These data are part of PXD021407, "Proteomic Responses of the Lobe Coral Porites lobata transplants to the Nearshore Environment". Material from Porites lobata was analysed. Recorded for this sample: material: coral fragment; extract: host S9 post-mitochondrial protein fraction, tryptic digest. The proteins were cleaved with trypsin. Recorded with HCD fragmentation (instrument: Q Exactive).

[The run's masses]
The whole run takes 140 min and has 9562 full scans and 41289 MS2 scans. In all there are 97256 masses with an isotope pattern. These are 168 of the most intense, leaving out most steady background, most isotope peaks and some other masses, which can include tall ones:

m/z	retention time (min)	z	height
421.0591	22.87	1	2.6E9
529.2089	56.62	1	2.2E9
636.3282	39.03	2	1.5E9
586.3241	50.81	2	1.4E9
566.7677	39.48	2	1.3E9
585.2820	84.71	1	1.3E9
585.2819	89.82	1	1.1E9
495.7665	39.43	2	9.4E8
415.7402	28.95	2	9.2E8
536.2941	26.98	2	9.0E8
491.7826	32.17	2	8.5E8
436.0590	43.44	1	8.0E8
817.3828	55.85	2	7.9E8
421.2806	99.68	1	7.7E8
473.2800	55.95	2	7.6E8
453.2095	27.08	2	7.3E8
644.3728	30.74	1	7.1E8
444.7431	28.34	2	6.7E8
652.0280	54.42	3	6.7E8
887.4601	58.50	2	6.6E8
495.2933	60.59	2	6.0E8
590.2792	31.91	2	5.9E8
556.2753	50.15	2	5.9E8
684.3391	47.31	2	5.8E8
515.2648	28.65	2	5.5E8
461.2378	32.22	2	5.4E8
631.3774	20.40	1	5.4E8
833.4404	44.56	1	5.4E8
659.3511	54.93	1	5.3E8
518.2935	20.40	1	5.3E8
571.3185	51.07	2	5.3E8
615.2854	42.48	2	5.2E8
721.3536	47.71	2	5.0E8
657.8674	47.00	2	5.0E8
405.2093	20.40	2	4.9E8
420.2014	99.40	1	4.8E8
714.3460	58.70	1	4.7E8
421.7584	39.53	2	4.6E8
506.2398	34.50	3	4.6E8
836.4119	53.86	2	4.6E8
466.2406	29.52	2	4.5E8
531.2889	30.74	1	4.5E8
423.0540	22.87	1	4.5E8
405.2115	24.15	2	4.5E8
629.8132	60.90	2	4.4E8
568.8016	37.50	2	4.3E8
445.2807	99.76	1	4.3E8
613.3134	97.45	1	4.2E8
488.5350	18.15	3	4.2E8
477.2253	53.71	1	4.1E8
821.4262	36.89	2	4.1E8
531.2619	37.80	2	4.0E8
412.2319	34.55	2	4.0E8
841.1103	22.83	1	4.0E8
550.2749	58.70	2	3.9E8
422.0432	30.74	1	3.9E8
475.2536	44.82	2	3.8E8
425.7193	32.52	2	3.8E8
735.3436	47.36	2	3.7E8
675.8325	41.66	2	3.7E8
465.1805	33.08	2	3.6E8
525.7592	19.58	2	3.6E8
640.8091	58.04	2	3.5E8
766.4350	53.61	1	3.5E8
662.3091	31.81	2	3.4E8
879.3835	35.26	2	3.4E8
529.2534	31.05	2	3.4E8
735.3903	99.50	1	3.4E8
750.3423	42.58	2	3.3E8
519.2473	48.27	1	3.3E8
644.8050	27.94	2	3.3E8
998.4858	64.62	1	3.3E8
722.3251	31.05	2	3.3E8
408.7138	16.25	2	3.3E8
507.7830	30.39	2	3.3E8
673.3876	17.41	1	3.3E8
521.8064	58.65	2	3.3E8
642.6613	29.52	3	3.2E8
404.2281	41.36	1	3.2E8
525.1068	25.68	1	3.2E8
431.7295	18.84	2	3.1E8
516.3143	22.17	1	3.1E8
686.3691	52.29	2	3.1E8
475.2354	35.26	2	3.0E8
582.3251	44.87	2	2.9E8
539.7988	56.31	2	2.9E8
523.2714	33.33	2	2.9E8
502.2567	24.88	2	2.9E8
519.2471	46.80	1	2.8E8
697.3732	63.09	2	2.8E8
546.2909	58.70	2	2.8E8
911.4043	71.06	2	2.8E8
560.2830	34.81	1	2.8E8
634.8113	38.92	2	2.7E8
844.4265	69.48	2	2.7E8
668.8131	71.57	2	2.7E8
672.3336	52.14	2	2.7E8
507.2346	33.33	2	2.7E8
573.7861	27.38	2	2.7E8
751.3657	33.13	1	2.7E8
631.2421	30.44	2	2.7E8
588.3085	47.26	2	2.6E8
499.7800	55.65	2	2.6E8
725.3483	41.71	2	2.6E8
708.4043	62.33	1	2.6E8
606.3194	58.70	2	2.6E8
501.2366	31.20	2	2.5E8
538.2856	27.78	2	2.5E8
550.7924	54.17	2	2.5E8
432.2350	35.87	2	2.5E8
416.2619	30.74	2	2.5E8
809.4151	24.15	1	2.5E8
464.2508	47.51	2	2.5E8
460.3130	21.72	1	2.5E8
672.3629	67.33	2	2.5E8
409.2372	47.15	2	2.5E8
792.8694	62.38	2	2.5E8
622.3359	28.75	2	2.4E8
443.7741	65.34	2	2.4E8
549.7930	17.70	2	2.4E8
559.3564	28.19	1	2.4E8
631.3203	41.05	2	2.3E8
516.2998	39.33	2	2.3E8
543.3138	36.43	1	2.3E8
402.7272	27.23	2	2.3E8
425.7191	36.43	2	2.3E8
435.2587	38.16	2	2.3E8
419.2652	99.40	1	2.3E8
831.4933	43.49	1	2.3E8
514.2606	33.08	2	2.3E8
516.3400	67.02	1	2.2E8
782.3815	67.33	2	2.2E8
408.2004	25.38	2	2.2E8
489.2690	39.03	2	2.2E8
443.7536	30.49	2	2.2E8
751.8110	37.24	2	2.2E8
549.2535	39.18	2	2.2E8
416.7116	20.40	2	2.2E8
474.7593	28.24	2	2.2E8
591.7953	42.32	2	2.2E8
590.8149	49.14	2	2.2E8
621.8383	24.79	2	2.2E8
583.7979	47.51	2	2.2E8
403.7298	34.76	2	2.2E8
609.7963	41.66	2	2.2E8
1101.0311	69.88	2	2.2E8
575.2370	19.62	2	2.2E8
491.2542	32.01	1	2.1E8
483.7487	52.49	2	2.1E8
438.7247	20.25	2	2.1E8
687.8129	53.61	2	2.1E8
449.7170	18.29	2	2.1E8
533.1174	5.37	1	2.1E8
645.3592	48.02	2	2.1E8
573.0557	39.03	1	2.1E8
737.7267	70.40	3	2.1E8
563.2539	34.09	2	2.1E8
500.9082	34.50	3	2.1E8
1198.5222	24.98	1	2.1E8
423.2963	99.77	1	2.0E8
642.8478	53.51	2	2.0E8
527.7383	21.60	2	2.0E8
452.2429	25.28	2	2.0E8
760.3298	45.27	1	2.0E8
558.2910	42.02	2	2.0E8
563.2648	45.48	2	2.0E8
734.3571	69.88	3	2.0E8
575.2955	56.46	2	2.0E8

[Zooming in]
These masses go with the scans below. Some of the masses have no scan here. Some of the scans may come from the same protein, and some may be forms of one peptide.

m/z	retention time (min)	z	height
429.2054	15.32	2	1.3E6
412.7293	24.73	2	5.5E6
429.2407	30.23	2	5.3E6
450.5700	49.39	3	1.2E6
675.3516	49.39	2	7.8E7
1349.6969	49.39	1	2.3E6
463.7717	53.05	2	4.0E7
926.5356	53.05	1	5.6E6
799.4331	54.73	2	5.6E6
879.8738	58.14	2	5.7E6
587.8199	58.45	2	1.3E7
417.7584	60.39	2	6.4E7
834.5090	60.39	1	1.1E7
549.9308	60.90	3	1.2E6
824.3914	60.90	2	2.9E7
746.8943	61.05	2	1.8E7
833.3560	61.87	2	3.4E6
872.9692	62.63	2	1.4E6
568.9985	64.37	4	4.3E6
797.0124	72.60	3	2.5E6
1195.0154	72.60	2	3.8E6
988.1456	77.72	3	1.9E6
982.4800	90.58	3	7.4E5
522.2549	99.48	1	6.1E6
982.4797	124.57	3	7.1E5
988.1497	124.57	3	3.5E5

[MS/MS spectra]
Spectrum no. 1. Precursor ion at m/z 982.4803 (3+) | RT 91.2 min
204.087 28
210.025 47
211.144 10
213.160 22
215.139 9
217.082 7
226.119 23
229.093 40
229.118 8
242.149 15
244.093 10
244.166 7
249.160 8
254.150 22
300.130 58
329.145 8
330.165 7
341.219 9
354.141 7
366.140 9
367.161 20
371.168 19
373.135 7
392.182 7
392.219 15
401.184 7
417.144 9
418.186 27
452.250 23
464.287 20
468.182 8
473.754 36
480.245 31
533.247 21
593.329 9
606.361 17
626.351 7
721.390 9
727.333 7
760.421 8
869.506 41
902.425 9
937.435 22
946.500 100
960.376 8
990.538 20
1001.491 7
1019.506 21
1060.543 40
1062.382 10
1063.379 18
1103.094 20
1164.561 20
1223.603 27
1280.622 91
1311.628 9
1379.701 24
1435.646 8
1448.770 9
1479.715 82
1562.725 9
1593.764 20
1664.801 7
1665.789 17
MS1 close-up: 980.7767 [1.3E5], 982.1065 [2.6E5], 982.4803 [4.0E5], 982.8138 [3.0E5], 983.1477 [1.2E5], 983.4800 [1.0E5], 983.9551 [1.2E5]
Assignments: y4 at 464.287, y6 at 606.361, y7 at 721.390, y9 at 946.500, y9++ at 473.754, y10 at 1060.543, y11 at 1223.603, y12 at 1280.622, y13 at 1379.701, b9 at 1019.506, b3-H2O at 254.150, b8-H2O at 902.425, b9-H2O at 1001.491, b13-H2O at 1435.646, a3 at 244.166, int. DTL at 330.165, int. NEE at 373.135
Best match: ASLYNEELVSMDTLVGYNPQDAAGFIK
Chance of being right: 90%
Other possibilities: none found
From: argininosuccinate synthase (PLOB_00000660, A0ABN8N4B7)

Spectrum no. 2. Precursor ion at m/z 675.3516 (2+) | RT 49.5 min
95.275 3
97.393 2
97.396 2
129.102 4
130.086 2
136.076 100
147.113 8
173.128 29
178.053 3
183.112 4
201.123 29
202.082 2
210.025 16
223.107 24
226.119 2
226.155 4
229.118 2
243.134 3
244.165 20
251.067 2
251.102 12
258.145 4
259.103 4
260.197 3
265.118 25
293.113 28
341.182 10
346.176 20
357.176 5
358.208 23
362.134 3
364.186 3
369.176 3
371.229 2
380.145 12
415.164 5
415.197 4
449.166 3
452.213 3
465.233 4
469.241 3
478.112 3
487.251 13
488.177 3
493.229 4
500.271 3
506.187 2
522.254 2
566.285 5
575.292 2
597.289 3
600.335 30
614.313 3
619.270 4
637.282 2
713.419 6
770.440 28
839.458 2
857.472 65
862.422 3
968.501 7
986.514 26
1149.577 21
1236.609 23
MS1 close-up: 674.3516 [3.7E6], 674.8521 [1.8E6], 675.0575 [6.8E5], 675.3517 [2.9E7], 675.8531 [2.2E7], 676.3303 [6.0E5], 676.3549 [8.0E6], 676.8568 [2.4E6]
Assignments: y1 at 147.113, y2 at 244.165, y3 at 358.208, y4 at 487.251, y5 at 600.335, y6 at 713.419, y7 at 770.440, y8 at 857.472, y9 at 986.514, y10 at 1149.577, y10++ at 575.292, y11 at 1236.609, b2 at 201.123, b3 at 364.186, b4 at 493.229, b6 at 637.282, y1-H2O at 129.102, y1-NH3 at 130.086, y2-H2O at 226.155, y3-NH3 at 341.182, y4-H2O at 469.241, y8-H2O at 839.458, y9-H2O at 968.501, y10-H2O++ at 566.285, b2-H2O at 183.112, b3-H2O at 346.176, b6-H2O at 619.270, a2 at 173.128, a4 at 465.233, int. SY-CO at 223.107, int. LE at 243.134, int. SY at 251.102, int. SGI at 258.145, int. YE-CO at 265.118, int. YE at 293.113, int. LEN at 357.176, int. SYE-H2O at 362.134, int. SGIL at 371.229, int. SYE at 380.145, Y immonium at 136.076
Best match: ISYESGILENPK
Chance of being right: 99%
Other possibilities: none found
From: argininosuccinate synthase (PLOB_00000660, A0ABN8N4B7)

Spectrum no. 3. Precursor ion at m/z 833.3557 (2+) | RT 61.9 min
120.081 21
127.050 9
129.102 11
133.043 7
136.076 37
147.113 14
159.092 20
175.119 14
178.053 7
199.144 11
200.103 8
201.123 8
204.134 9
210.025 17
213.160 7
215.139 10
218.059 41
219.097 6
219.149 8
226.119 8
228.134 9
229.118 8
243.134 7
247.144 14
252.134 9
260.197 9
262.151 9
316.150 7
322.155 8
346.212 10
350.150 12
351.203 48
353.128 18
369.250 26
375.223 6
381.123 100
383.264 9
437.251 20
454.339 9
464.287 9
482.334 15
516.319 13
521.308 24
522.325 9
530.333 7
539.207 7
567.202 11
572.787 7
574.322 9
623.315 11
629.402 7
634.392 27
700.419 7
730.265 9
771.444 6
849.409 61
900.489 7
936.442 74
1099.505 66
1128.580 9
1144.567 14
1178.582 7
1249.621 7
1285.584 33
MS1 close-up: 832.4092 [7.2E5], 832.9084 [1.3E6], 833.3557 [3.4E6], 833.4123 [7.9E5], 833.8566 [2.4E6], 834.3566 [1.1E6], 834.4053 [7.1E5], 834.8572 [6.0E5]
Assignments: y1 at 175.119, y3 at 437.251, y5 at 623.315, y7 at 849.409, y8 at 936.442, y9 at 1099.505, y10 at 1285.584, b2 at 218.059, b3 at 381.123, b4 at 567.202, b5 at 730.265, a1 at 133.043, a3 at 353.128, a4 at 539.207, int. YW-CO at 322.155, int. YW at 350.150, Y immonium at 136.076, W immonium at 159.092
Best match: C(cam)GYWYSPEADYVR
Chance of being right: 99%
Other possibilities: none found
From: argininosuccinate synthase (PLOB_00000660, A0ABN8N4B7)

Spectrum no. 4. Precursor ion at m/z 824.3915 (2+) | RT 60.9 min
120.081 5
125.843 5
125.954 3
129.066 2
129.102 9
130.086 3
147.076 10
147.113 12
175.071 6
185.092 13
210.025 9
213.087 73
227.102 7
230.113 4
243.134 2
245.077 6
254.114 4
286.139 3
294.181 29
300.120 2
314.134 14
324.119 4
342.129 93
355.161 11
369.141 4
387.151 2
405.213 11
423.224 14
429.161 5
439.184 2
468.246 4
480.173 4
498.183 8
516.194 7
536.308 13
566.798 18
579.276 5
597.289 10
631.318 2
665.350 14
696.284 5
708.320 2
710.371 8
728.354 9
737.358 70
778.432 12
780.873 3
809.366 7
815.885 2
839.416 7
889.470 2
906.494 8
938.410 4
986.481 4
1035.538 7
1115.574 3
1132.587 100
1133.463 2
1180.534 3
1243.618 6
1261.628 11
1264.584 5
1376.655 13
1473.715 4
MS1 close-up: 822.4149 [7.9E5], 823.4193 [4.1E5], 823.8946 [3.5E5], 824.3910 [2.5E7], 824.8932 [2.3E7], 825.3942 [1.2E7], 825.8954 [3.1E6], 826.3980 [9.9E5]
Assignments: y1 at 147.113, y2 at 294.181, y3 at 423.224, y4 at 536.308, y5 at 665.350, y6 at 778.432, y7 at 906.494, y8 at 1035.538, y9 at 1132.587, y9++ at 566.798, y10 at 1261.628, y10++ at 631.318, y11 at 1376.655, y12 at 1473.715, y12++ at 737.358, y13++ at 780.873, b2 at 175.071, b4 at 387.151, b5 at 516.194, y1-H2O at 129.102, y1-NH3 at 130.086, y3-H2O at 405.213, y7-NH3 at 889.470, y10-H2O at 1243.618, y12-H2O++ at 728.354, b3-H2O at 254.114, b4-H2O at 369.141, b5-H2O at 498.183, a2 at 147.076, p-NH3++ at 815.885, int. SP at 185.092, int. PD at 213.087, int. EP at 227.102, int. LE at 243.134, int. DE at 245.077, int. SPD at 300.120, int. PDE-H2O at 324.119, int. PDE at 342.129, int. PEQ at 355.161, int. SPDE at 429.161, int. PDEP at 439.184, int. PEQL at 468.246, int. PEQLE at 597.289, int. PDEPEQ at 696.284, int. PEQLEI at 710.371, F immonium at 120.081
Best match: SSPDEPEQLEIEFK
Chance of being right: 99%
Other possibilities: none found
From: argininosuccinate synthase (PLOB_00000660, A0ABN8N4B7)

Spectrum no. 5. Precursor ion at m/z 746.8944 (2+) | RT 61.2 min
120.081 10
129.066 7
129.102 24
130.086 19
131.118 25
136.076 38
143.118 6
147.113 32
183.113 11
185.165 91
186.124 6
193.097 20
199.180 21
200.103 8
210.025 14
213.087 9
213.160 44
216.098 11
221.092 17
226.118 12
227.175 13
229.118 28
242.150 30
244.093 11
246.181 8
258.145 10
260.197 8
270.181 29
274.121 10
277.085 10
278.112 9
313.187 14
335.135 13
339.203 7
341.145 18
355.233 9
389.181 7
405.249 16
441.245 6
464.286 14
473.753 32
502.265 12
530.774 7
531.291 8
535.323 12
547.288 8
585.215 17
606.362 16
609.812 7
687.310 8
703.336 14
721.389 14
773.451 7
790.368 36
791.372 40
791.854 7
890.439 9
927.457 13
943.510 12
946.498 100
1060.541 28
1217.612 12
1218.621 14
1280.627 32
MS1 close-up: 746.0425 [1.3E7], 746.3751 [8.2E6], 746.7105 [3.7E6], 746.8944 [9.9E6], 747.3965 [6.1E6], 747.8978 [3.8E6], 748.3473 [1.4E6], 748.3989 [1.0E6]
Compared with scan 1, this peptide measures about 1452.64 Da lighter. Recurring here: that scan's y4, y6, y7, y9, y9++, y10 and y12.
Assignments: y1 at 147.113, y2 at 260.197, y4 at 464.286, y5 at 535.323, y6 at 606.362, y7 at 721.389, y9 at 946.498, y9++ at 473.753, y10 at 1060.541, y10++ at 530.774, y12 at 1280.627, b2 at 213.160, b3 at 270.181, b5 at 547.288, y1-H2O at 129.102, y1-NH3 at 130.086, a2 at 185.165, int. AG at 129.066, int. GY-CO at 193.097, int. AAG at 200.103, int. QD-CO at 216.098, int. GY at 221.092, int. PQ at 226.118, int. QD at 244.093, int. YN at 278.112, int. GYN at 335.135, int. PQD at 341.145, F immonium at 120.081, Y immonium at 136.076
Best match: LVGYNPQDAAGFIK
Chance of being right: 99%
Other possibilities: none found
From: argininosuccinate synthase (PLOB_00000660, A0ABN8N4B7)

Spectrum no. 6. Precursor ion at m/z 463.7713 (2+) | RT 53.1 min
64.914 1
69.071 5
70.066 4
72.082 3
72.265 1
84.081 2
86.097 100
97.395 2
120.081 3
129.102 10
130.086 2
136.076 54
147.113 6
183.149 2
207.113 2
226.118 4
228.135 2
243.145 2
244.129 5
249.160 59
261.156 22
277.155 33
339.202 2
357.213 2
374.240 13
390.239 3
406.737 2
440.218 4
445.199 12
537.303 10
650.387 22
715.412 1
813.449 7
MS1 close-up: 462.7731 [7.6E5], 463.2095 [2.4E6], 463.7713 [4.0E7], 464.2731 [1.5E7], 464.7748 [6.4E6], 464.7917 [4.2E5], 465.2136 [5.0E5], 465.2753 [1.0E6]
Assignments: y1 at 147.113, y2 at 261.156, y3 at 374.240, y4 at 537.303, y5 at 650.387, y6 at 813.449, b2 at 277.155, b3 at 390.239, y1-H2O at 129.102, y1-NH3 at 130.086, y2-H2O at 243.145, y2-NH3 at 244.129, y3-NH3 at 357.213, a2 at 249.160, int. LN at 228.135, int. YLY at 440.218, K-NH3 immonium at 84.081, L/I immonium at 86.097, Y immonium at 136.076
Best match: IYLYLNK
Chance of being right: 99%
Other possibilities: none found
From: argininosuccinate synthase (PLOB_00000660, A0ABN8N4B7)

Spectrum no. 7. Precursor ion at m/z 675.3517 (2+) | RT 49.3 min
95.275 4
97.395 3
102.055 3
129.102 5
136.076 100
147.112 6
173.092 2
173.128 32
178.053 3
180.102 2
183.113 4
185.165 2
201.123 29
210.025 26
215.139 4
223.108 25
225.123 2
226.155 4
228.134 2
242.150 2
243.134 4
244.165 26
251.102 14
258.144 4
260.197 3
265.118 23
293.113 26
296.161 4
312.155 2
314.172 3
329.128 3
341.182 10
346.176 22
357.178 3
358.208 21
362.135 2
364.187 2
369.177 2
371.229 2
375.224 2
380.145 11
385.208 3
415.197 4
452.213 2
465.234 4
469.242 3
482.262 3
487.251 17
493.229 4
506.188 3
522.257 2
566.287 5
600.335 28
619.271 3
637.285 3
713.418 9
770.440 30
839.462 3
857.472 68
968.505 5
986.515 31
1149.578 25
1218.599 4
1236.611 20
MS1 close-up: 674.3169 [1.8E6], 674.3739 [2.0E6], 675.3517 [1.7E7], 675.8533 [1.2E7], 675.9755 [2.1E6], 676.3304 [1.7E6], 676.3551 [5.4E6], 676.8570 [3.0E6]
The same precursor as scan 2 and at about the same time. Recurring here: scan 2's y4, y5, y6, y7, y8, y9, y10 and y11.
Assignments: y1 at 147.112, y2 at 244.165, y3 at 358.208, y4 at 487.251, y5 at 600.335, y6 at 713.418, y7 at 770.440, y8 at 857.472, y9 at 986.515, y10 at 1149.578, y11 at 1236.611, b2 at 201.123, b3 at 364.187, b4 at 493.229, b6 at 637.285, y1-H2O at 129.102, y2-H2O at 226.155, y3-NH3 at 341.182, y4-H2O at 469.242, y8-H2O at 839.462, y9-H2O at 968.505, y10-H2O++ at 566.287, y11-H2O at 1218.599, b2-H2O at 183.113, b3-H2O at 346.176, b6-H2O at 619.271, a2 at 173.128, a4 at 465.234, int. LE-CO at 215.139, int. SY-CO at 223.108, int. LE-H2O at 225.123, int. LE at 243.134, int. SY at 251.102, int. SGI at 258.144, int. YE-CO at 265.118, int. YE at 293.113, int. LEN at 357.178, int. SYE-H2O at 362.135, int. SGIL at 371.229, int. SYE at 380.145, E immonium at 102.055, Y immonium at 136.076
Best match: ISYESGILENPK
Chance of being right: 99%
Other possibilities: none found
From: argininosuccinate synthase (PLOB_00000660, A0ABN8N4B7)

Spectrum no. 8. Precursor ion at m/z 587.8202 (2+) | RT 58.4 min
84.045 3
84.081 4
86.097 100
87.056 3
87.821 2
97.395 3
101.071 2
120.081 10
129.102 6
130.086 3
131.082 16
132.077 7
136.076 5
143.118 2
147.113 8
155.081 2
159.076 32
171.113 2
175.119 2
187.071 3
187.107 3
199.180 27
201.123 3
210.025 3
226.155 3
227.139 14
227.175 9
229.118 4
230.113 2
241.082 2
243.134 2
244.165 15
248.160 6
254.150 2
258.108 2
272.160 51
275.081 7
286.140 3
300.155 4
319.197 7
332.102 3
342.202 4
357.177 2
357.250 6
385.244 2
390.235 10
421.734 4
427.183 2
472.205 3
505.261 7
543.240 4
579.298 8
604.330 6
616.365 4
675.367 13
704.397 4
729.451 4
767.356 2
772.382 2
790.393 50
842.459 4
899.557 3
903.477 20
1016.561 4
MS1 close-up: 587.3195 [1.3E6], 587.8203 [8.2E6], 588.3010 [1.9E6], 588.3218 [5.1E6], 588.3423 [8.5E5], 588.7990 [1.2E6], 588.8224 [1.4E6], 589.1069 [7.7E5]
Assignments: y1 at 147.113, y2 at 248.160, y3 at 319.197, y4 at 390.235, y5 at 505.261, y6 at 604.330, y7 at 675.367, y8 at 790.393, y9 at 903.477, y10 at 1016.561, b2 at 159.076, b3 at 272.160, b4 at 385.244, y1-H2O at 129.102, y1-NH3 at 130.086, y8-H2O at 772.382, b3-H2O at 254.150, a2 at 131.082, a3 at 244.165, a4 at 357.250, int. AV-CO at 143.118, int. AV at 171.113, int. DA at 187.071, int. LI-CO at 199.180, int. ID-CO at 201.123, int. LI at 227.175, int. ID at 229.118, int. DAA at 258.108, int. DAV at 286.140, int. IDA at 300.155, int. LID at 342.202, int. AVDA at 357.177, K-NH3 immonium at 84.081, L/I immonium at 86.097
Best match: SALIDAVDAATK
Chance of being right: 99%
Other possibilities: none found
From: Pyrroline-5-carboxylate reductase (PLOB_00000491, A0ABN8MNV9)

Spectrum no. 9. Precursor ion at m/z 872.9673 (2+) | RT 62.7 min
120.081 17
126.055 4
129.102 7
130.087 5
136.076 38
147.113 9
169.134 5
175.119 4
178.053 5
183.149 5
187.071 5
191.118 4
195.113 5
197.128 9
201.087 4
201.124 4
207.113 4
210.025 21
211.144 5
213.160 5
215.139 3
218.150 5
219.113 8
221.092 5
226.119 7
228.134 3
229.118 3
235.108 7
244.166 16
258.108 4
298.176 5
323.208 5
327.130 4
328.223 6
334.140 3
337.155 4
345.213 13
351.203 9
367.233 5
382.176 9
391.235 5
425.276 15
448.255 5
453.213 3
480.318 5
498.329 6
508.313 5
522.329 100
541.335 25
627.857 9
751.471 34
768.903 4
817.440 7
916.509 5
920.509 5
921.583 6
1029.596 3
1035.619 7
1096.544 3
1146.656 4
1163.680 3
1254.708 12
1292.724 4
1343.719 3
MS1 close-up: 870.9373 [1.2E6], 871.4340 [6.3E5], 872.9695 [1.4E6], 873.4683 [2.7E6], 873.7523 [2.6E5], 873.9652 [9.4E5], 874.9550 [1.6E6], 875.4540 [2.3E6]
Assignments: y1 at 147.113, y2 at 244.166, y3 at 345.213, y5 at 541.335, y7 at 751.471, y9 at 921.583, y10 at 1035.619, y11 at 1163.680, y12 at 1292.724, b2 at 219.113, b3 at 382.176, b4 at 453.213, y1-H2O at 129.102, y1-NH3 at 130.087, y11-NH3 at 1146.656, a2 at 191.118, int. PVT at 298.176, int. PLPVT at 508.313, F immonium at 120.081, Y immonium at 136.076
Best match: FAYAEQNGIPLPVTPK
Chance of being right: 99%
Other possibilities: none found
From: argininosuccinate synthase (PLOB_00000660, A0ABN8N4B7)

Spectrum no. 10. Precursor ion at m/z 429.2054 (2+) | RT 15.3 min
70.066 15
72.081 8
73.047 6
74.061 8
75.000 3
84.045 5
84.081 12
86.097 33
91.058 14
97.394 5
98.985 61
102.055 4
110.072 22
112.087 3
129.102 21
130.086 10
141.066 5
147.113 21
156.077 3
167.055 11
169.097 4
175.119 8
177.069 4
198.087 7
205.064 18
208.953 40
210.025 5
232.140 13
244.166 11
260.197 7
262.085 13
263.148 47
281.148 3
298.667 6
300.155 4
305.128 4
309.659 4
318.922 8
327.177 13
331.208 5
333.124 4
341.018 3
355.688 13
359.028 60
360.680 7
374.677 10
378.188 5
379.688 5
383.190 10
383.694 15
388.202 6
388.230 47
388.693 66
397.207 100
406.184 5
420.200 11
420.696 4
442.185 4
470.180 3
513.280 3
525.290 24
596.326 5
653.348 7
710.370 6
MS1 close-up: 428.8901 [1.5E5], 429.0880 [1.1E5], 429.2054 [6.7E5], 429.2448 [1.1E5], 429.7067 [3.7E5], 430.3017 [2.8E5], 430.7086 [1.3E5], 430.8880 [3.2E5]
Assignments: y1 at 175.119, y2 at 232.140, y3 at 331.208, y4 at 388.230, y5 at 525.290, y5++ at 263.148, y6 at 596.326, y6++ at 298.667, y7 at 653.348, y7++ at 327.177, y8 at 710.370, y8++ at 355.688, b2 at 205.064, b3 at 262.085, b4 at 333.124, b5 at 470.180, b2-CH4SO at 141.066, b3-CH4SO at 198.087, b5-CH4SO at 406.184, a2 at 177.069, a4 at 305.128, a5 at 442.185, p-CH4SO++ at 397.207, p-H2O++ at 420.200, p-NH3++ at 420.696, V immonium at 72.081, H immonium at 110.072, R-NH3 immonium at 112.087
Best match: M(ox)GGAHGVGR
Chance of being right: 99%
Other possibilities: none found
From: argininosuccinate synthase (PLOB_00000660, A0ABN8N4B7)

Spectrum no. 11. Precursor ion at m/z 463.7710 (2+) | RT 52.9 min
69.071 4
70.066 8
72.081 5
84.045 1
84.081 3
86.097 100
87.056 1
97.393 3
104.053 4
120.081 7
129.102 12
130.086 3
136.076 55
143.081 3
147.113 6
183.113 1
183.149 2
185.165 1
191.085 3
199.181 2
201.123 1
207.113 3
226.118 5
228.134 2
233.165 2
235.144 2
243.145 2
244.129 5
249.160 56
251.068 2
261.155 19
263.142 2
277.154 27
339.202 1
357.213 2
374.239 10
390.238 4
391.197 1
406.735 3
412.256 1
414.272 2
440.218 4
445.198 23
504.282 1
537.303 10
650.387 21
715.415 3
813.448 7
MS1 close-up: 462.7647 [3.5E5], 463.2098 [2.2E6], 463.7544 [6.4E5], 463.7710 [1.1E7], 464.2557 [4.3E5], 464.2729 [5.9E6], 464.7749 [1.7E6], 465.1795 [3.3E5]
The same precursor as scan 6 and at about the same time. The peaks in common include scan 6's b2, b3, y1, y2, y3, y4, y5 and y6.
Assignments: y1 at 147.113, y2 at 261.155, y3 at 374.239, y4 at 537.303, y5 at 650.387, y6 at 813.448, b2 at 277.154, b3 at 390.238, y1-H2O at 129.102, y1-NH3 at 130.086, y2-H2O at 243.145, y2-NH3 at 244.129, y3-NH3 at 357.213, a2 at 249.160, int. LN at 228.134, int. YLN at 391.197, int. YLY at 440.218, int. LYLN at 504.282, K-NH3 immonium at 84.081, L/I immonium at 86.097, N immonium at 87.056, Y immonium at 136.076
Best match: IYLYLNK
Chance of being right: 99%
Other possibilities: none found
From: argininosuccinate synthase (PLOB_00000660, A0ABN8N4B7)

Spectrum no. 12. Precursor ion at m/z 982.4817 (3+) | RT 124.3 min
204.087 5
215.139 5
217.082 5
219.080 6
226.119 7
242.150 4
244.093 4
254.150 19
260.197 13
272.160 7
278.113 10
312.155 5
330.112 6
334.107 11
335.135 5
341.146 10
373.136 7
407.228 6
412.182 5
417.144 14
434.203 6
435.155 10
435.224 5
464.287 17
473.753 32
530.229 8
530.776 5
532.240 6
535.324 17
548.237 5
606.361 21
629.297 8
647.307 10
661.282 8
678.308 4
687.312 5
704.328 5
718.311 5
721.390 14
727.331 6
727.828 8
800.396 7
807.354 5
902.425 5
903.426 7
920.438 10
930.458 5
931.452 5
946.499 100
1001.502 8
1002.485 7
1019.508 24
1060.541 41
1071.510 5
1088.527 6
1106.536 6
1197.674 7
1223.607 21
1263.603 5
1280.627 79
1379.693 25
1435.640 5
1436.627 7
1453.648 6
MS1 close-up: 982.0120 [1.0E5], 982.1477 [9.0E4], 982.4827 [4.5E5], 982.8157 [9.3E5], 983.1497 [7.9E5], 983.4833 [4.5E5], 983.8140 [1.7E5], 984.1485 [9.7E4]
Same precursor as scan 1, but 33 min later. Recurring here: that scan's y6, y7, y9, y9++, y10, y11, y12 and y13.
Assignments: y2 at 260.197, y4 at 464.287, y5 at 535.324, y6 at 606.361, y7 at 721.390, y9 at 946.499, y9++ at 473.753, y10 at 1060.541, y10++ at 530.776, y11 at 1223.607, y12 at 1280.627, y13 at 1379.693, b3 at 272.160, b4 at 435.224, b6 at 678.308, b7 at 807.354, b8 at 920.438, b9 at 1019.508, b10 at 1106.536, b13 at 1453.648, y12-NH3 at 1263.603, b3-H2O at 254.150, b5-NH3 at 532.240, b6-NH3 at 661.282, b8-H2O at 902.425, b9-H2O at 1001.502, b9-NH3 at 1002.485, b10-H2O at 1088.527, b13-H2O at 1435.640, b13-NH3 at 1436.627, a4 at 407.228, int. TL at 215.139, int. DT at 217.082, int. SM at 219.080, int. PQ at 226.119, int. NE at 244.093, int. YN at 278.113, int. SMD at 334.107, int. GYN at 335.135, int. PQD at 341.146, int. NEE at 373.136, int. PQDA at 412.182, int. VGYN at 434.203, int. SMDT at 435.155
Best match: ASLYNEELVSMDTLVGYNPQDAAGFIK
Chance of being right: 99%
Other possibilities: none found
From: argininosuccinate synthase (PLOB_00000660, A0ABN8N4B7)

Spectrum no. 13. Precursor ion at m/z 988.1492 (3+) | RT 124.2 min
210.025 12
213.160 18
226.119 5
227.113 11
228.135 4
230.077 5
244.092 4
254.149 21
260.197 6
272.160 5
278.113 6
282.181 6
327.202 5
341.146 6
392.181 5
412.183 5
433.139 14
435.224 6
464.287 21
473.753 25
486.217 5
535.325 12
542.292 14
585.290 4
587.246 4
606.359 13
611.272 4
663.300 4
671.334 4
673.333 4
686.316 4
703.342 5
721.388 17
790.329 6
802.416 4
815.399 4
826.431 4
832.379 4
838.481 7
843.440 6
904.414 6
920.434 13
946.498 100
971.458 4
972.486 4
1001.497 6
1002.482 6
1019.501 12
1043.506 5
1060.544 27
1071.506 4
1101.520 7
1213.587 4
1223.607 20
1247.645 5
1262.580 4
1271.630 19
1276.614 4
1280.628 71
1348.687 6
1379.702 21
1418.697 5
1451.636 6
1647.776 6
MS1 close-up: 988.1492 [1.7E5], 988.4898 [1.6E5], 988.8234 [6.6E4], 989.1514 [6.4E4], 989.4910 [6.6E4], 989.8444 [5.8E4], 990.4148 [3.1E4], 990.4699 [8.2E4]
Assignments: y2 at 260.197, y4 at 464.287, y5 at 535.325, y6 at 606.359, y7 at 721.388, y9 at 946.498, y9++ at 473.753, y10 at 1060.544, y11 at 1223.607, y12 at 1280.628, y13 at 1379.702, b3 at 272.160, b4 at 435.224, b8 at 920.434, b9 at 1019.501, b3-H2O at 254.149, b7-NH3 at 790.329, b9-H2O at 1001.497, b9-NH3 at 1002.482, b13-H2O at 1451.636, int. LV at 213.160, int. PQ at 226.119, int. NE at 244.092, int. YN at 278.113, int. PQD at 341.146, int. PQDA at 412.183, int. NEEL at 486.217
Best match: ASLYNEELVSM(ox)DTLVGYNPQDAAGFIK via the M+1 peak
Chance of being right: 99%
Other possibilities: none found
From: argininosuccinate synthase (PLOB_00000660, A0ABN8N4B7)

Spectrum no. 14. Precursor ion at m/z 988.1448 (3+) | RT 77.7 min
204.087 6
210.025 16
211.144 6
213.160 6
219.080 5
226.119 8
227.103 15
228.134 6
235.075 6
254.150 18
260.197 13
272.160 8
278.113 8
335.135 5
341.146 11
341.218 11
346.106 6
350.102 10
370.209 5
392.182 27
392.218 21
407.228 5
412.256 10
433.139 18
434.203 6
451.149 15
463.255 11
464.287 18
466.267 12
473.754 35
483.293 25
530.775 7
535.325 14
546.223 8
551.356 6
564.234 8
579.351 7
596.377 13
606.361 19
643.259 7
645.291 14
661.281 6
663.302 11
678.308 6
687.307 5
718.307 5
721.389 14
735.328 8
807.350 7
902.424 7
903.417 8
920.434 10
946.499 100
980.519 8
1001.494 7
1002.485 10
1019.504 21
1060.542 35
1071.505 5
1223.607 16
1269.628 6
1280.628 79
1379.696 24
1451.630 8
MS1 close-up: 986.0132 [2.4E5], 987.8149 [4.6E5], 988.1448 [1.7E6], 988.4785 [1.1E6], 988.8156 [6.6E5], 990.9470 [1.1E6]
Assignments: y2 at 260.197, y4 at 464.287, y5 at 535.325, y6 at 606.361, y7 at 721.389, y9 at 946.499, y9++ at 473.754, y10 at 1060.542, y10++ at 530.775, y11 at 1223.607, y12 at 1280.628, y13 at 1379.696, b3 at 272.160, b6 at 678.308, b7 at 807.350, b8 at 920.434, b9 at 1019.504, b3-H2O at 254.150, b6-NH3 at 661.281, b8-H2O at 902.424, b8-NH3 at 903.417, b9-H2O at 1001.494, b9-NH3 at 1002.485, b13-H2O at 1451.630, int. LV at 213.160, int. PQ at 226.119, int. SM(ox) at 235.075, int. YN at 278.113, int. GYN at 335.135, int. PQD at 341.146, int. SM(ox)D at 350.102, int. VGYN at 434.203, int. SM(ox)DT at 451.149
Best match: ASLYNEELVSM(ox)DTLVGYNPQDAAGFIK via the M+1 peak
Chance of being right: 99%
Other possibilities: none found
From: argininosuccinate synthase (PLOB_00000660, A0ABN8N4B7)

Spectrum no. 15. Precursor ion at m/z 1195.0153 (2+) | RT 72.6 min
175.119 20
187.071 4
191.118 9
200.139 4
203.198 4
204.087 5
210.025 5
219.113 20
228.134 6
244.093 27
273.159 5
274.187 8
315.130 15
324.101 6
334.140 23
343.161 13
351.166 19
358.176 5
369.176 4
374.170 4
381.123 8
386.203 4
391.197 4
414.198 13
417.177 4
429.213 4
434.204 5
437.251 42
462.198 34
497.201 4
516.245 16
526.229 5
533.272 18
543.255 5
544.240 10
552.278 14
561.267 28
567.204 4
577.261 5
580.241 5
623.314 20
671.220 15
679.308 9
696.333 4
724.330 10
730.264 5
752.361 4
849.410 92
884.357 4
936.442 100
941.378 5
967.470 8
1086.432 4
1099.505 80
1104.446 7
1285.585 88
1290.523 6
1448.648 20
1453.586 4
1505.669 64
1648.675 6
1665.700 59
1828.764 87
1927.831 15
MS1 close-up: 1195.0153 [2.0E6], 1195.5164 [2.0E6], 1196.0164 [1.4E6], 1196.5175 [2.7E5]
Relative to scan 3, this peptide measures about 723.32 Da heavier. Shared peaks include scan 3's y1, y3, y5, y7, y8, y9 and y10. Shifted by that mass: scan 3's b2 to 941.378 (b8 here), b3 to 1104.446 (b9 here), b4 to 1290.523 (b10 here), b5 to 1453.586 (b11 here).
Assignments: y1 at 175.119, y2 at 274.187, y3 at 437.251, y4 at 552.278, y5 at 623.314, y6 at 752.361, y7 at 849.410, y8 at 936.442, y9 at 1099.505, y10 at 1285.585, y11 at 1448.648, y12 at 1505.669, y13 at 1665.700, y14 at 1828.764, y15 at 1927.831, b2 at 219.113, b3 at 334.140, b4 at 462.198, b5 at 561.267, b6 at 724.330, b7 at 884.357, b8 at 941.378, b9 at 1104.446, b10 at 1290.523, b11 at 1453.586, y13-NH3 at 1648.675, b5-H2O at 543.255, b5-NH3 at 544.240, b9-H2O at 1086.432, a2 at 191.118, a4 at 434.204, a5 at 533.272, a6 at 696.333, int. AD at 187.071, int. QV-CO at 200.139, int. QV at 228.134, int. DQ at 244.093, int. ADQ at 315.130, int. YC(cam) at 324.101, int. DQV at 343.161, int. YC(cam)G at 381.123, int. QVY at 391.197, int. ADQV at 414.198, int. C(cam)GYW at 567.204
Best match: FADQVYC(cam)GYWYSPEADYVR
Chance of being right: 99%
Other possibilities: none found
From: argininosuccinate synthase (PLOB_00000660, A0ABN8N4B7)

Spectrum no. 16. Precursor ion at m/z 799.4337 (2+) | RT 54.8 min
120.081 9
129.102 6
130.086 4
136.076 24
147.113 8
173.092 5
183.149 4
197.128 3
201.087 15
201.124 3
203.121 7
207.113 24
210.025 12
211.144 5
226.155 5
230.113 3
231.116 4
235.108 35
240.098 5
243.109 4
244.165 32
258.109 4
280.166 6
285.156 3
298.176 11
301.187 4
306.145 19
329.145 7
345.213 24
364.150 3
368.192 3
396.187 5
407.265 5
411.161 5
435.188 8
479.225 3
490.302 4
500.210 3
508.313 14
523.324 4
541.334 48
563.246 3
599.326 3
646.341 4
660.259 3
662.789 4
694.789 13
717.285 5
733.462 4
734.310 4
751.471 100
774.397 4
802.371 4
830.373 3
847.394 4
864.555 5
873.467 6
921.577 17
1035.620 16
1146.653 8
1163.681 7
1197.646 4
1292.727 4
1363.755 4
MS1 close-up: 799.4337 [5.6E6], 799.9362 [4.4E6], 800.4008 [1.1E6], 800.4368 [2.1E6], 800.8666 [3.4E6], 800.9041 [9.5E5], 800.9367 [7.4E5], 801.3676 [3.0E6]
Compared with scan 9, this peptide measures about 147.07 Da lighter. Recurring here: scan 9's y2, y3, y5, y7, y9, y10, y11 and y12. Moved by the same mass: scan 9's b3 to 235.108 (b2 here), b4 to 306.145 (b3 here).
Assignments: y1 at 147.113, y2 at 244.165, y3 at 345.213, y5 at 541.334, y7 at 751.471, y8 at 864.555, y9 at 921.577, y10 at 1035.620, y11 at 1163.681, y12 at 1292.727, y13 at 1363.755, b2 at 235.108, b3 at 306.145, b4 at 435.188, b5 at 563.246, b7 at 734.310, b8 at 847.394, y1-H2O at 129.102, y1-NH3 at 130.086, y2-H2O at 226.155, y5-H2O at 523.324, y7-H2O at 733.462, y11-NH3 at 1146.653, b6-NH3 at 660.259, b7-NH3 at 717.285, b8-NH3 at 830.373, a2 at 207.113, int. AE-CO at 173.092, int. IP-CO at 183.149, int. PV at 197.128, int. AE at 201.087, int. VT at 201.124, int. IP at 211.144, int. EQ-CO at 230.113, int. EQ-H2O at 240.098, int. QN at 243.109, int. EQ at 258.109, int. PVT-H2O at 280.166, int. NGI at 285.156, int. PVT at 298.176, int. AEQ at 329.145, int. YAE at 364.150, int. PLPV at 407.265, int. PLPVT at 508.313, Y immonium at 136.076
Best match: AYAEQNGIPLPVTPK
Chance of being right: 99%
Other possibilities: none found
From: argininosuccinate synthase (PLOB_00000660, A0ABN8N4B7)

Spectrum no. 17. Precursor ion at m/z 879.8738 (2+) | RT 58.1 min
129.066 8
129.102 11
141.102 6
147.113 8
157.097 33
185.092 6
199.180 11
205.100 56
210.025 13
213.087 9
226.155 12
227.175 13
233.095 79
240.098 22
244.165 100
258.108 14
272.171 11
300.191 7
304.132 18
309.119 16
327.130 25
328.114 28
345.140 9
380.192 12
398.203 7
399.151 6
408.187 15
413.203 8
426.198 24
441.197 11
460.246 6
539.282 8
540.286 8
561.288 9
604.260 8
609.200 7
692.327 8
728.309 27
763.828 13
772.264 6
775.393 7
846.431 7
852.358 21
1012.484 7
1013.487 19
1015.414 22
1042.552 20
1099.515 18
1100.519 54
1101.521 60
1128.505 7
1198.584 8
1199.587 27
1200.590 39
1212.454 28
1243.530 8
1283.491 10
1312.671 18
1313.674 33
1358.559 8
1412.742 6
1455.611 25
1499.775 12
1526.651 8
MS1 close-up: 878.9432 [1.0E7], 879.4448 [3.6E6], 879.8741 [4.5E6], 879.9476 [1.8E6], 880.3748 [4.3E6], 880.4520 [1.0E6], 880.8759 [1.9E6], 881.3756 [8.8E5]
Assignments: y1 at 147.113, y2 at 244.165, y5 at 561.288, y6 at 692.327, y7 at 852.358, y8 at 1015.414, y9 at 1128.505, y10 at 1243.530, y11 at 1358.559, y12 at 1455.611, y12++ at 728.309, y13 at 1526.651, y13++ at 763.828, b2 at 233.095, b3 at 304.132, y1-H2O at 129.102, y2-H2O at 226.155, a2 at 205.100, int. PDD at 328.114, int. APDD at 399.151, int. PDDL at 441.197, int. PDDLY at 604.260
Best match: TMAPDDLYC(cam)MTTDPK
Chance of being right: 99%
Other possibilities: none found
From: argininosuccinate synthase (PLOB_00000660, A0ABN8N4B7)

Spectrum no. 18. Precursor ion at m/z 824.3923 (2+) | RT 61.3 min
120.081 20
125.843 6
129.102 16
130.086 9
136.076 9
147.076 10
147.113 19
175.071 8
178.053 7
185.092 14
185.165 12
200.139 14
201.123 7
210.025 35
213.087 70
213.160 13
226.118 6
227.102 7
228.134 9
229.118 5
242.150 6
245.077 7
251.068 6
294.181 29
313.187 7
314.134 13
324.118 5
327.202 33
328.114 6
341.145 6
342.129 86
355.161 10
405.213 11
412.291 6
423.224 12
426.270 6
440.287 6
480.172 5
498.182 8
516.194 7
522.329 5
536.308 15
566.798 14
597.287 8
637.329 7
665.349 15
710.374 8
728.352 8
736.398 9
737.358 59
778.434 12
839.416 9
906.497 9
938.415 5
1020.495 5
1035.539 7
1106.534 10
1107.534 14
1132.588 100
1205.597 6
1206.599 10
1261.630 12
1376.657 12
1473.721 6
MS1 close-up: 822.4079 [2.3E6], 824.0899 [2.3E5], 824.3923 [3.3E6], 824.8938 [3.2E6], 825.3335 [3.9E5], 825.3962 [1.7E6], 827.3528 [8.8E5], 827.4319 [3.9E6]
Same precursor as scan 4 and at about the same time. Recurring here: scan 4's y7, y8, y9, y9++, y10, y11, y12 and y12++.
Assignments: y1 at 147.113, y2 at 294.181, y3 at 423.224, y4 at 536.308, y5 at 665.349, y6 at 778.434, y7 at 906.497, y8 at 1035.539, y9 at 1132.588, y9++ at 566.798, y10 at 1261.630, y11 at 1376.657, y12 at 1473.721, y12++ at 737.358, b2 at 175.071, b5 at 516.194, y1-H2O at 129.102, y1-NH3 at 130.086, y3-H2O at 405.213, y12-H2O++ at 728.352, b5-H2O at 498.182, a2 at 147.076, int. SP at 185.092, int. PD at 213.087, int. EP at 227.102, int. QL at 242.150, int. DE at 245.077, int. PDE-H2O at 324.118, int. PDE at 342.129, int. PEQ at 355.161, int. PEQLE at 597.287, int. PEQLEI at 710.374, F immonium at 120.081
Best match: SSPDEPEQLEIEFK
Chance of being right: 99%
Other possibilities: none found
From: argininosuccinate synthase (PLOB_00000660, A0ABN8N4B7)

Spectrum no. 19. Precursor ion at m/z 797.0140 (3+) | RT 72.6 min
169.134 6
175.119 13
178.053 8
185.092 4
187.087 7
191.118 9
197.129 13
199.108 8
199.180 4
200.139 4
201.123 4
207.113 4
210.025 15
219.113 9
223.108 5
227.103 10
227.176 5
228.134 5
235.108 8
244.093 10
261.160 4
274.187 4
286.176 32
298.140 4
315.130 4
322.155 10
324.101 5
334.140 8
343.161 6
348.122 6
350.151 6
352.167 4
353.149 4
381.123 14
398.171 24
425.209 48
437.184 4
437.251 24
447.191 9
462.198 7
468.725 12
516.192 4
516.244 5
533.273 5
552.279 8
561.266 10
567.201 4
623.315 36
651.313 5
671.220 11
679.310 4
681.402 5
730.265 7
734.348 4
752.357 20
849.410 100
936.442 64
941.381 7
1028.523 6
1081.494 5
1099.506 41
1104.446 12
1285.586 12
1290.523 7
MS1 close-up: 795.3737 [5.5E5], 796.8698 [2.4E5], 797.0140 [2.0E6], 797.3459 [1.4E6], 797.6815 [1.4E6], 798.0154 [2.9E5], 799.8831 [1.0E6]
Same neutral mass as scan 15, at another charge and at about the same time. Recurring here: scan 15's y3, y4, y5, y6, y7, y8, y9 and y10.
Assignments: y1 at 175.119, y2 at 274.187, y3 at 437.251, y4 at 552.279, y5 at 623.315, y6 at 752.357, y7 at 849.410, y7++ at 425.209, y8 at 936.442, y8++ at 468.725, y9 at 1099.506, y10 at 1285.586, b2 at 219.113, b3 at 334.140, b4 at 462.198, b5 at 561.266, b8 at 941.381, b9 at 1104.446, b10 at 1290.523, y6-H2O at 734.348, y9-H2O at 1081.494, a2 at 191.118, a5 at 533.273, int. SP at 185.092, int. PE-CO at 199.108, int. QV-CO at 200.139, int. PE at 227.103, int. QV at 228.134, int. DQ at 244.093, int. PEA at 298.140, int. ADQ at 315.130, int. YW-CO at 322.155, int. YC(cam) at 324.101, int. DQV at 343.161, int. YW at 350.151, int. YC(cam)G at 381.123, int. WYS at 437.184, int. C(cam)GYW at 567.201
Best match: FADQVYC(cam)GYWYSPEADYVR
Chance of being right: 99%
Other possibilities: none found
From: argininosuccinate synthase (PLOB_00000660, A0ABN8N4B7)

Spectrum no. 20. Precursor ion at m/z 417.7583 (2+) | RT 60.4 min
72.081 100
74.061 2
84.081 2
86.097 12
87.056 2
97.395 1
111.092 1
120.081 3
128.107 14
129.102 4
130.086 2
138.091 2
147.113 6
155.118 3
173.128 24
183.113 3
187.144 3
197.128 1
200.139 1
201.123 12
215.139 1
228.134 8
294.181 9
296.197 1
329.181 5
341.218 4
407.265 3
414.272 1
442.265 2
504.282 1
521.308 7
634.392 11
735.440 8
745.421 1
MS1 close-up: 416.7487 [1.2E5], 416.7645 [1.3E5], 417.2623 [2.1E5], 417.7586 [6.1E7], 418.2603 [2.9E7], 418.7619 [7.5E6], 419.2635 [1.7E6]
Assignments: y1 at 147.113, y2 at 294.181, y3 at 407.265, y4 at 521.308, y5 at 634.392, y6 at 735.440, b2 at 201.123, y1-H2O at 129.102, y1-NH3 at 130.086, y4-NH3 at 504.282, b2-H2O at 183.113, b3-H2O at 296.197, a2 at 173.128, int. TL-CO at 187.144, int. TL-H2O at 197.128, int. LN-CO at 200.139, int. TL at 215.139, int. LN at 228.134, int. TLN at 329.181, int. LNL at 341.218, int. TLNL at 442.265, V immonium at 72.081, T immonium at 74.061, K-NH3 immonium at 84.081, L/I immonium at 86.097, N immonium at 87.056, F immonium at 120.081
Best match: VTLNLFK
Chance of being right: 95%
Other possibilities: none found
From: argininosuccinate synthase (PLOB_00000660, A0ABN8N4B7)

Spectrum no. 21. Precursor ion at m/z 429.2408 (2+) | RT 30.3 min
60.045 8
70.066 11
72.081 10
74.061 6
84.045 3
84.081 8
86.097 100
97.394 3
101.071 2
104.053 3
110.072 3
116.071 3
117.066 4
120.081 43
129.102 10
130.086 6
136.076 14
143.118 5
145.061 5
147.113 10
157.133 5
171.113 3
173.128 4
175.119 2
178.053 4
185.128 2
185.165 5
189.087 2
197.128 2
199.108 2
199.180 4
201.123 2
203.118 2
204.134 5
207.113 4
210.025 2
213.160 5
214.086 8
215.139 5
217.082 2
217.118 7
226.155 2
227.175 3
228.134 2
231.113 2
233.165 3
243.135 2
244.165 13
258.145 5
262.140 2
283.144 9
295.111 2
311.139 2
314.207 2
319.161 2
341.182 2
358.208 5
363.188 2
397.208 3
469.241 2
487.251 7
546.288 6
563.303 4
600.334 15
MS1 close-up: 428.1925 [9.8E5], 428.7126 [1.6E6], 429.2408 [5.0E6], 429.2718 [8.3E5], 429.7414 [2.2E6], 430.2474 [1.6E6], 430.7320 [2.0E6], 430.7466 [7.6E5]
Relative to scan 2, this peptide measures about 492.22 Da lighter. Shared peaks include scan 2's y1, y2, y3, y4 and y5. Moved by the same mass: scan 2's b6 to 145.061 (b2 here).
Assignments: y1 at 147.113, y2 at 244.165, y3 at 358.208, y4 at 487.251, y5 at 600.334, b2 at 145.061, b3 at 258.145, y1-H2O at 129.102, y1-NH3 at 130.086, y2-H2O at 226.155, y3-NH3 at 341.182, y4-H2O at 469.241, a1 at 60.045, a2 at 117.066, int. GI-CO at 143.118, int. GI at 171.113, int. IL-CO at 199.180, int. LE-CO at 215.139, int. IL at 227.175, int. LE at 243.135, P immonium at 70.066, E-H2O immonium at 84.045, K-NH3 immonium at 84.081, L/I immonium at 86.097
Best match: SGILENPK
Chance of being right: 99%
Other possibilities: none found
From: argininosuccinate synthase (PLOB_00000660, A0ABN8N4B7)

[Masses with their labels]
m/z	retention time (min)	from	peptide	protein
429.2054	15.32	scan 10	M(ox)GGAHGVGR	argininosuccinate synthase (A0ABN8N4B7)
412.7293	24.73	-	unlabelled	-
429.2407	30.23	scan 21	SGILENPK	argininosuccinate synthase (A0ABN8N4B7)
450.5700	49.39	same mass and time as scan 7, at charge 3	ISYESGILENPK	argininosuccinate synthase (A0ABN8N4B7)
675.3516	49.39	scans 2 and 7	ISYESGILENPK	argininosuccinate synthase (A0ABN8N4B7)
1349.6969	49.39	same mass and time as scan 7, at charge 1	ISYESGILENPK	argininosuccinate synthase (A0ABN8N4B7)
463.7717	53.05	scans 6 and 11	IYLYLNK	argininosuccinate synthase (A0ABN8N4B7)
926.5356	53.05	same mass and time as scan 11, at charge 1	IYLYLNK	argininosuccinate synthase (A0ABN8N4B7)
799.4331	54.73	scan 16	AYAEQNGIPLPVTPK	argininosuccinate synthase (A0ABN8N4B7)
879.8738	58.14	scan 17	TMAPDDLYC(cam)MTTDPK	argininosuccinate synthase (A0ABN8N4B7)
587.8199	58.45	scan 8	SALIDAVDAATK	Pyrroline-5-carboxylate reductase (A0ABN8MNV9)
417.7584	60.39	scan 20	VTLNLFK	argininosuccinate synthase (A0ABN8N4B7)
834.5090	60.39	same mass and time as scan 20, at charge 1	VTLNLFK	argininosuccinate synthase (A0ABN8N4B7)
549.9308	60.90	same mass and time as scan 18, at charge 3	SSPDEPEQLEIEFK	argininosuccinate synthase (A0ABN8N4B7)
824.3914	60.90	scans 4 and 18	SSPDEPEQLEIEFK	argininosuccinate synthase (A0ABN8N4B7)
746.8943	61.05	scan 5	LVGYNPQDAAGFIK	argininosuccinate synthase (A0ABN8N4B7)
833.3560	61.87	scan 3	C(cam)GYWYSPEADYVR	argininosuccinate synthase (A0ABN8N4B7)
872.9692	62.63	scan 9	FAYAEQNGIPLPVTPK	argininosuccinate synthase (A0ABN8N4B7)
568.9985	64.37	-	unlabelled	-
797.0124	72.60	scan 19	FADQVYC(cam)GYWYSPEADYVR	argininosuccinate synthase (A0ABN8N4B7)
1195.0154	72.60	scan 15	FADQVYC(cam)GYWYSPEADYVR	argininosuccinate synthase (A0ABN8N4B7)
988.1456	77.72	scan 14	ASLYNEELVSM(ox)DTLVGYNPQDAAGFIK via the M+1 peak	argininosuccinate synthase (A0ABN8N4B7)
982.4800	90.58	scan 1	ASLYNEELVSMDTLVGYNPQDAAGFIK	argininosuccinate synthase (A0ABN8N4B7)
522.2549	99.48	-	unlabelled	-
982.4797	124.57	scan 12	ASLYNEELVSMDTLVGYNPQDAAGFIK	argininosuccinate synthase (A0ABN8N4B7)
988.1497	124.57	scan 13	ASLYNEELVSM(ox)DTLVGYNPQDAAGFIK via the M+1 peak	argininosuccinate synthase (A0ABN8N4B7)

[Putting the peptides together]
- Scans 1, 2, 3, 4, 5, 6, 7, 9, 10, 11, 12, 13, 14, 15, 16, 17, 18, 19, 20 and 21: 13 peptides of argininosuccinate synthase (PLOB_00000660, A0ABN8N4B7). These scans cover residues 162-177, 189-229, 251-266, 318-336, 350-356 and 368-394 of its 415 residues.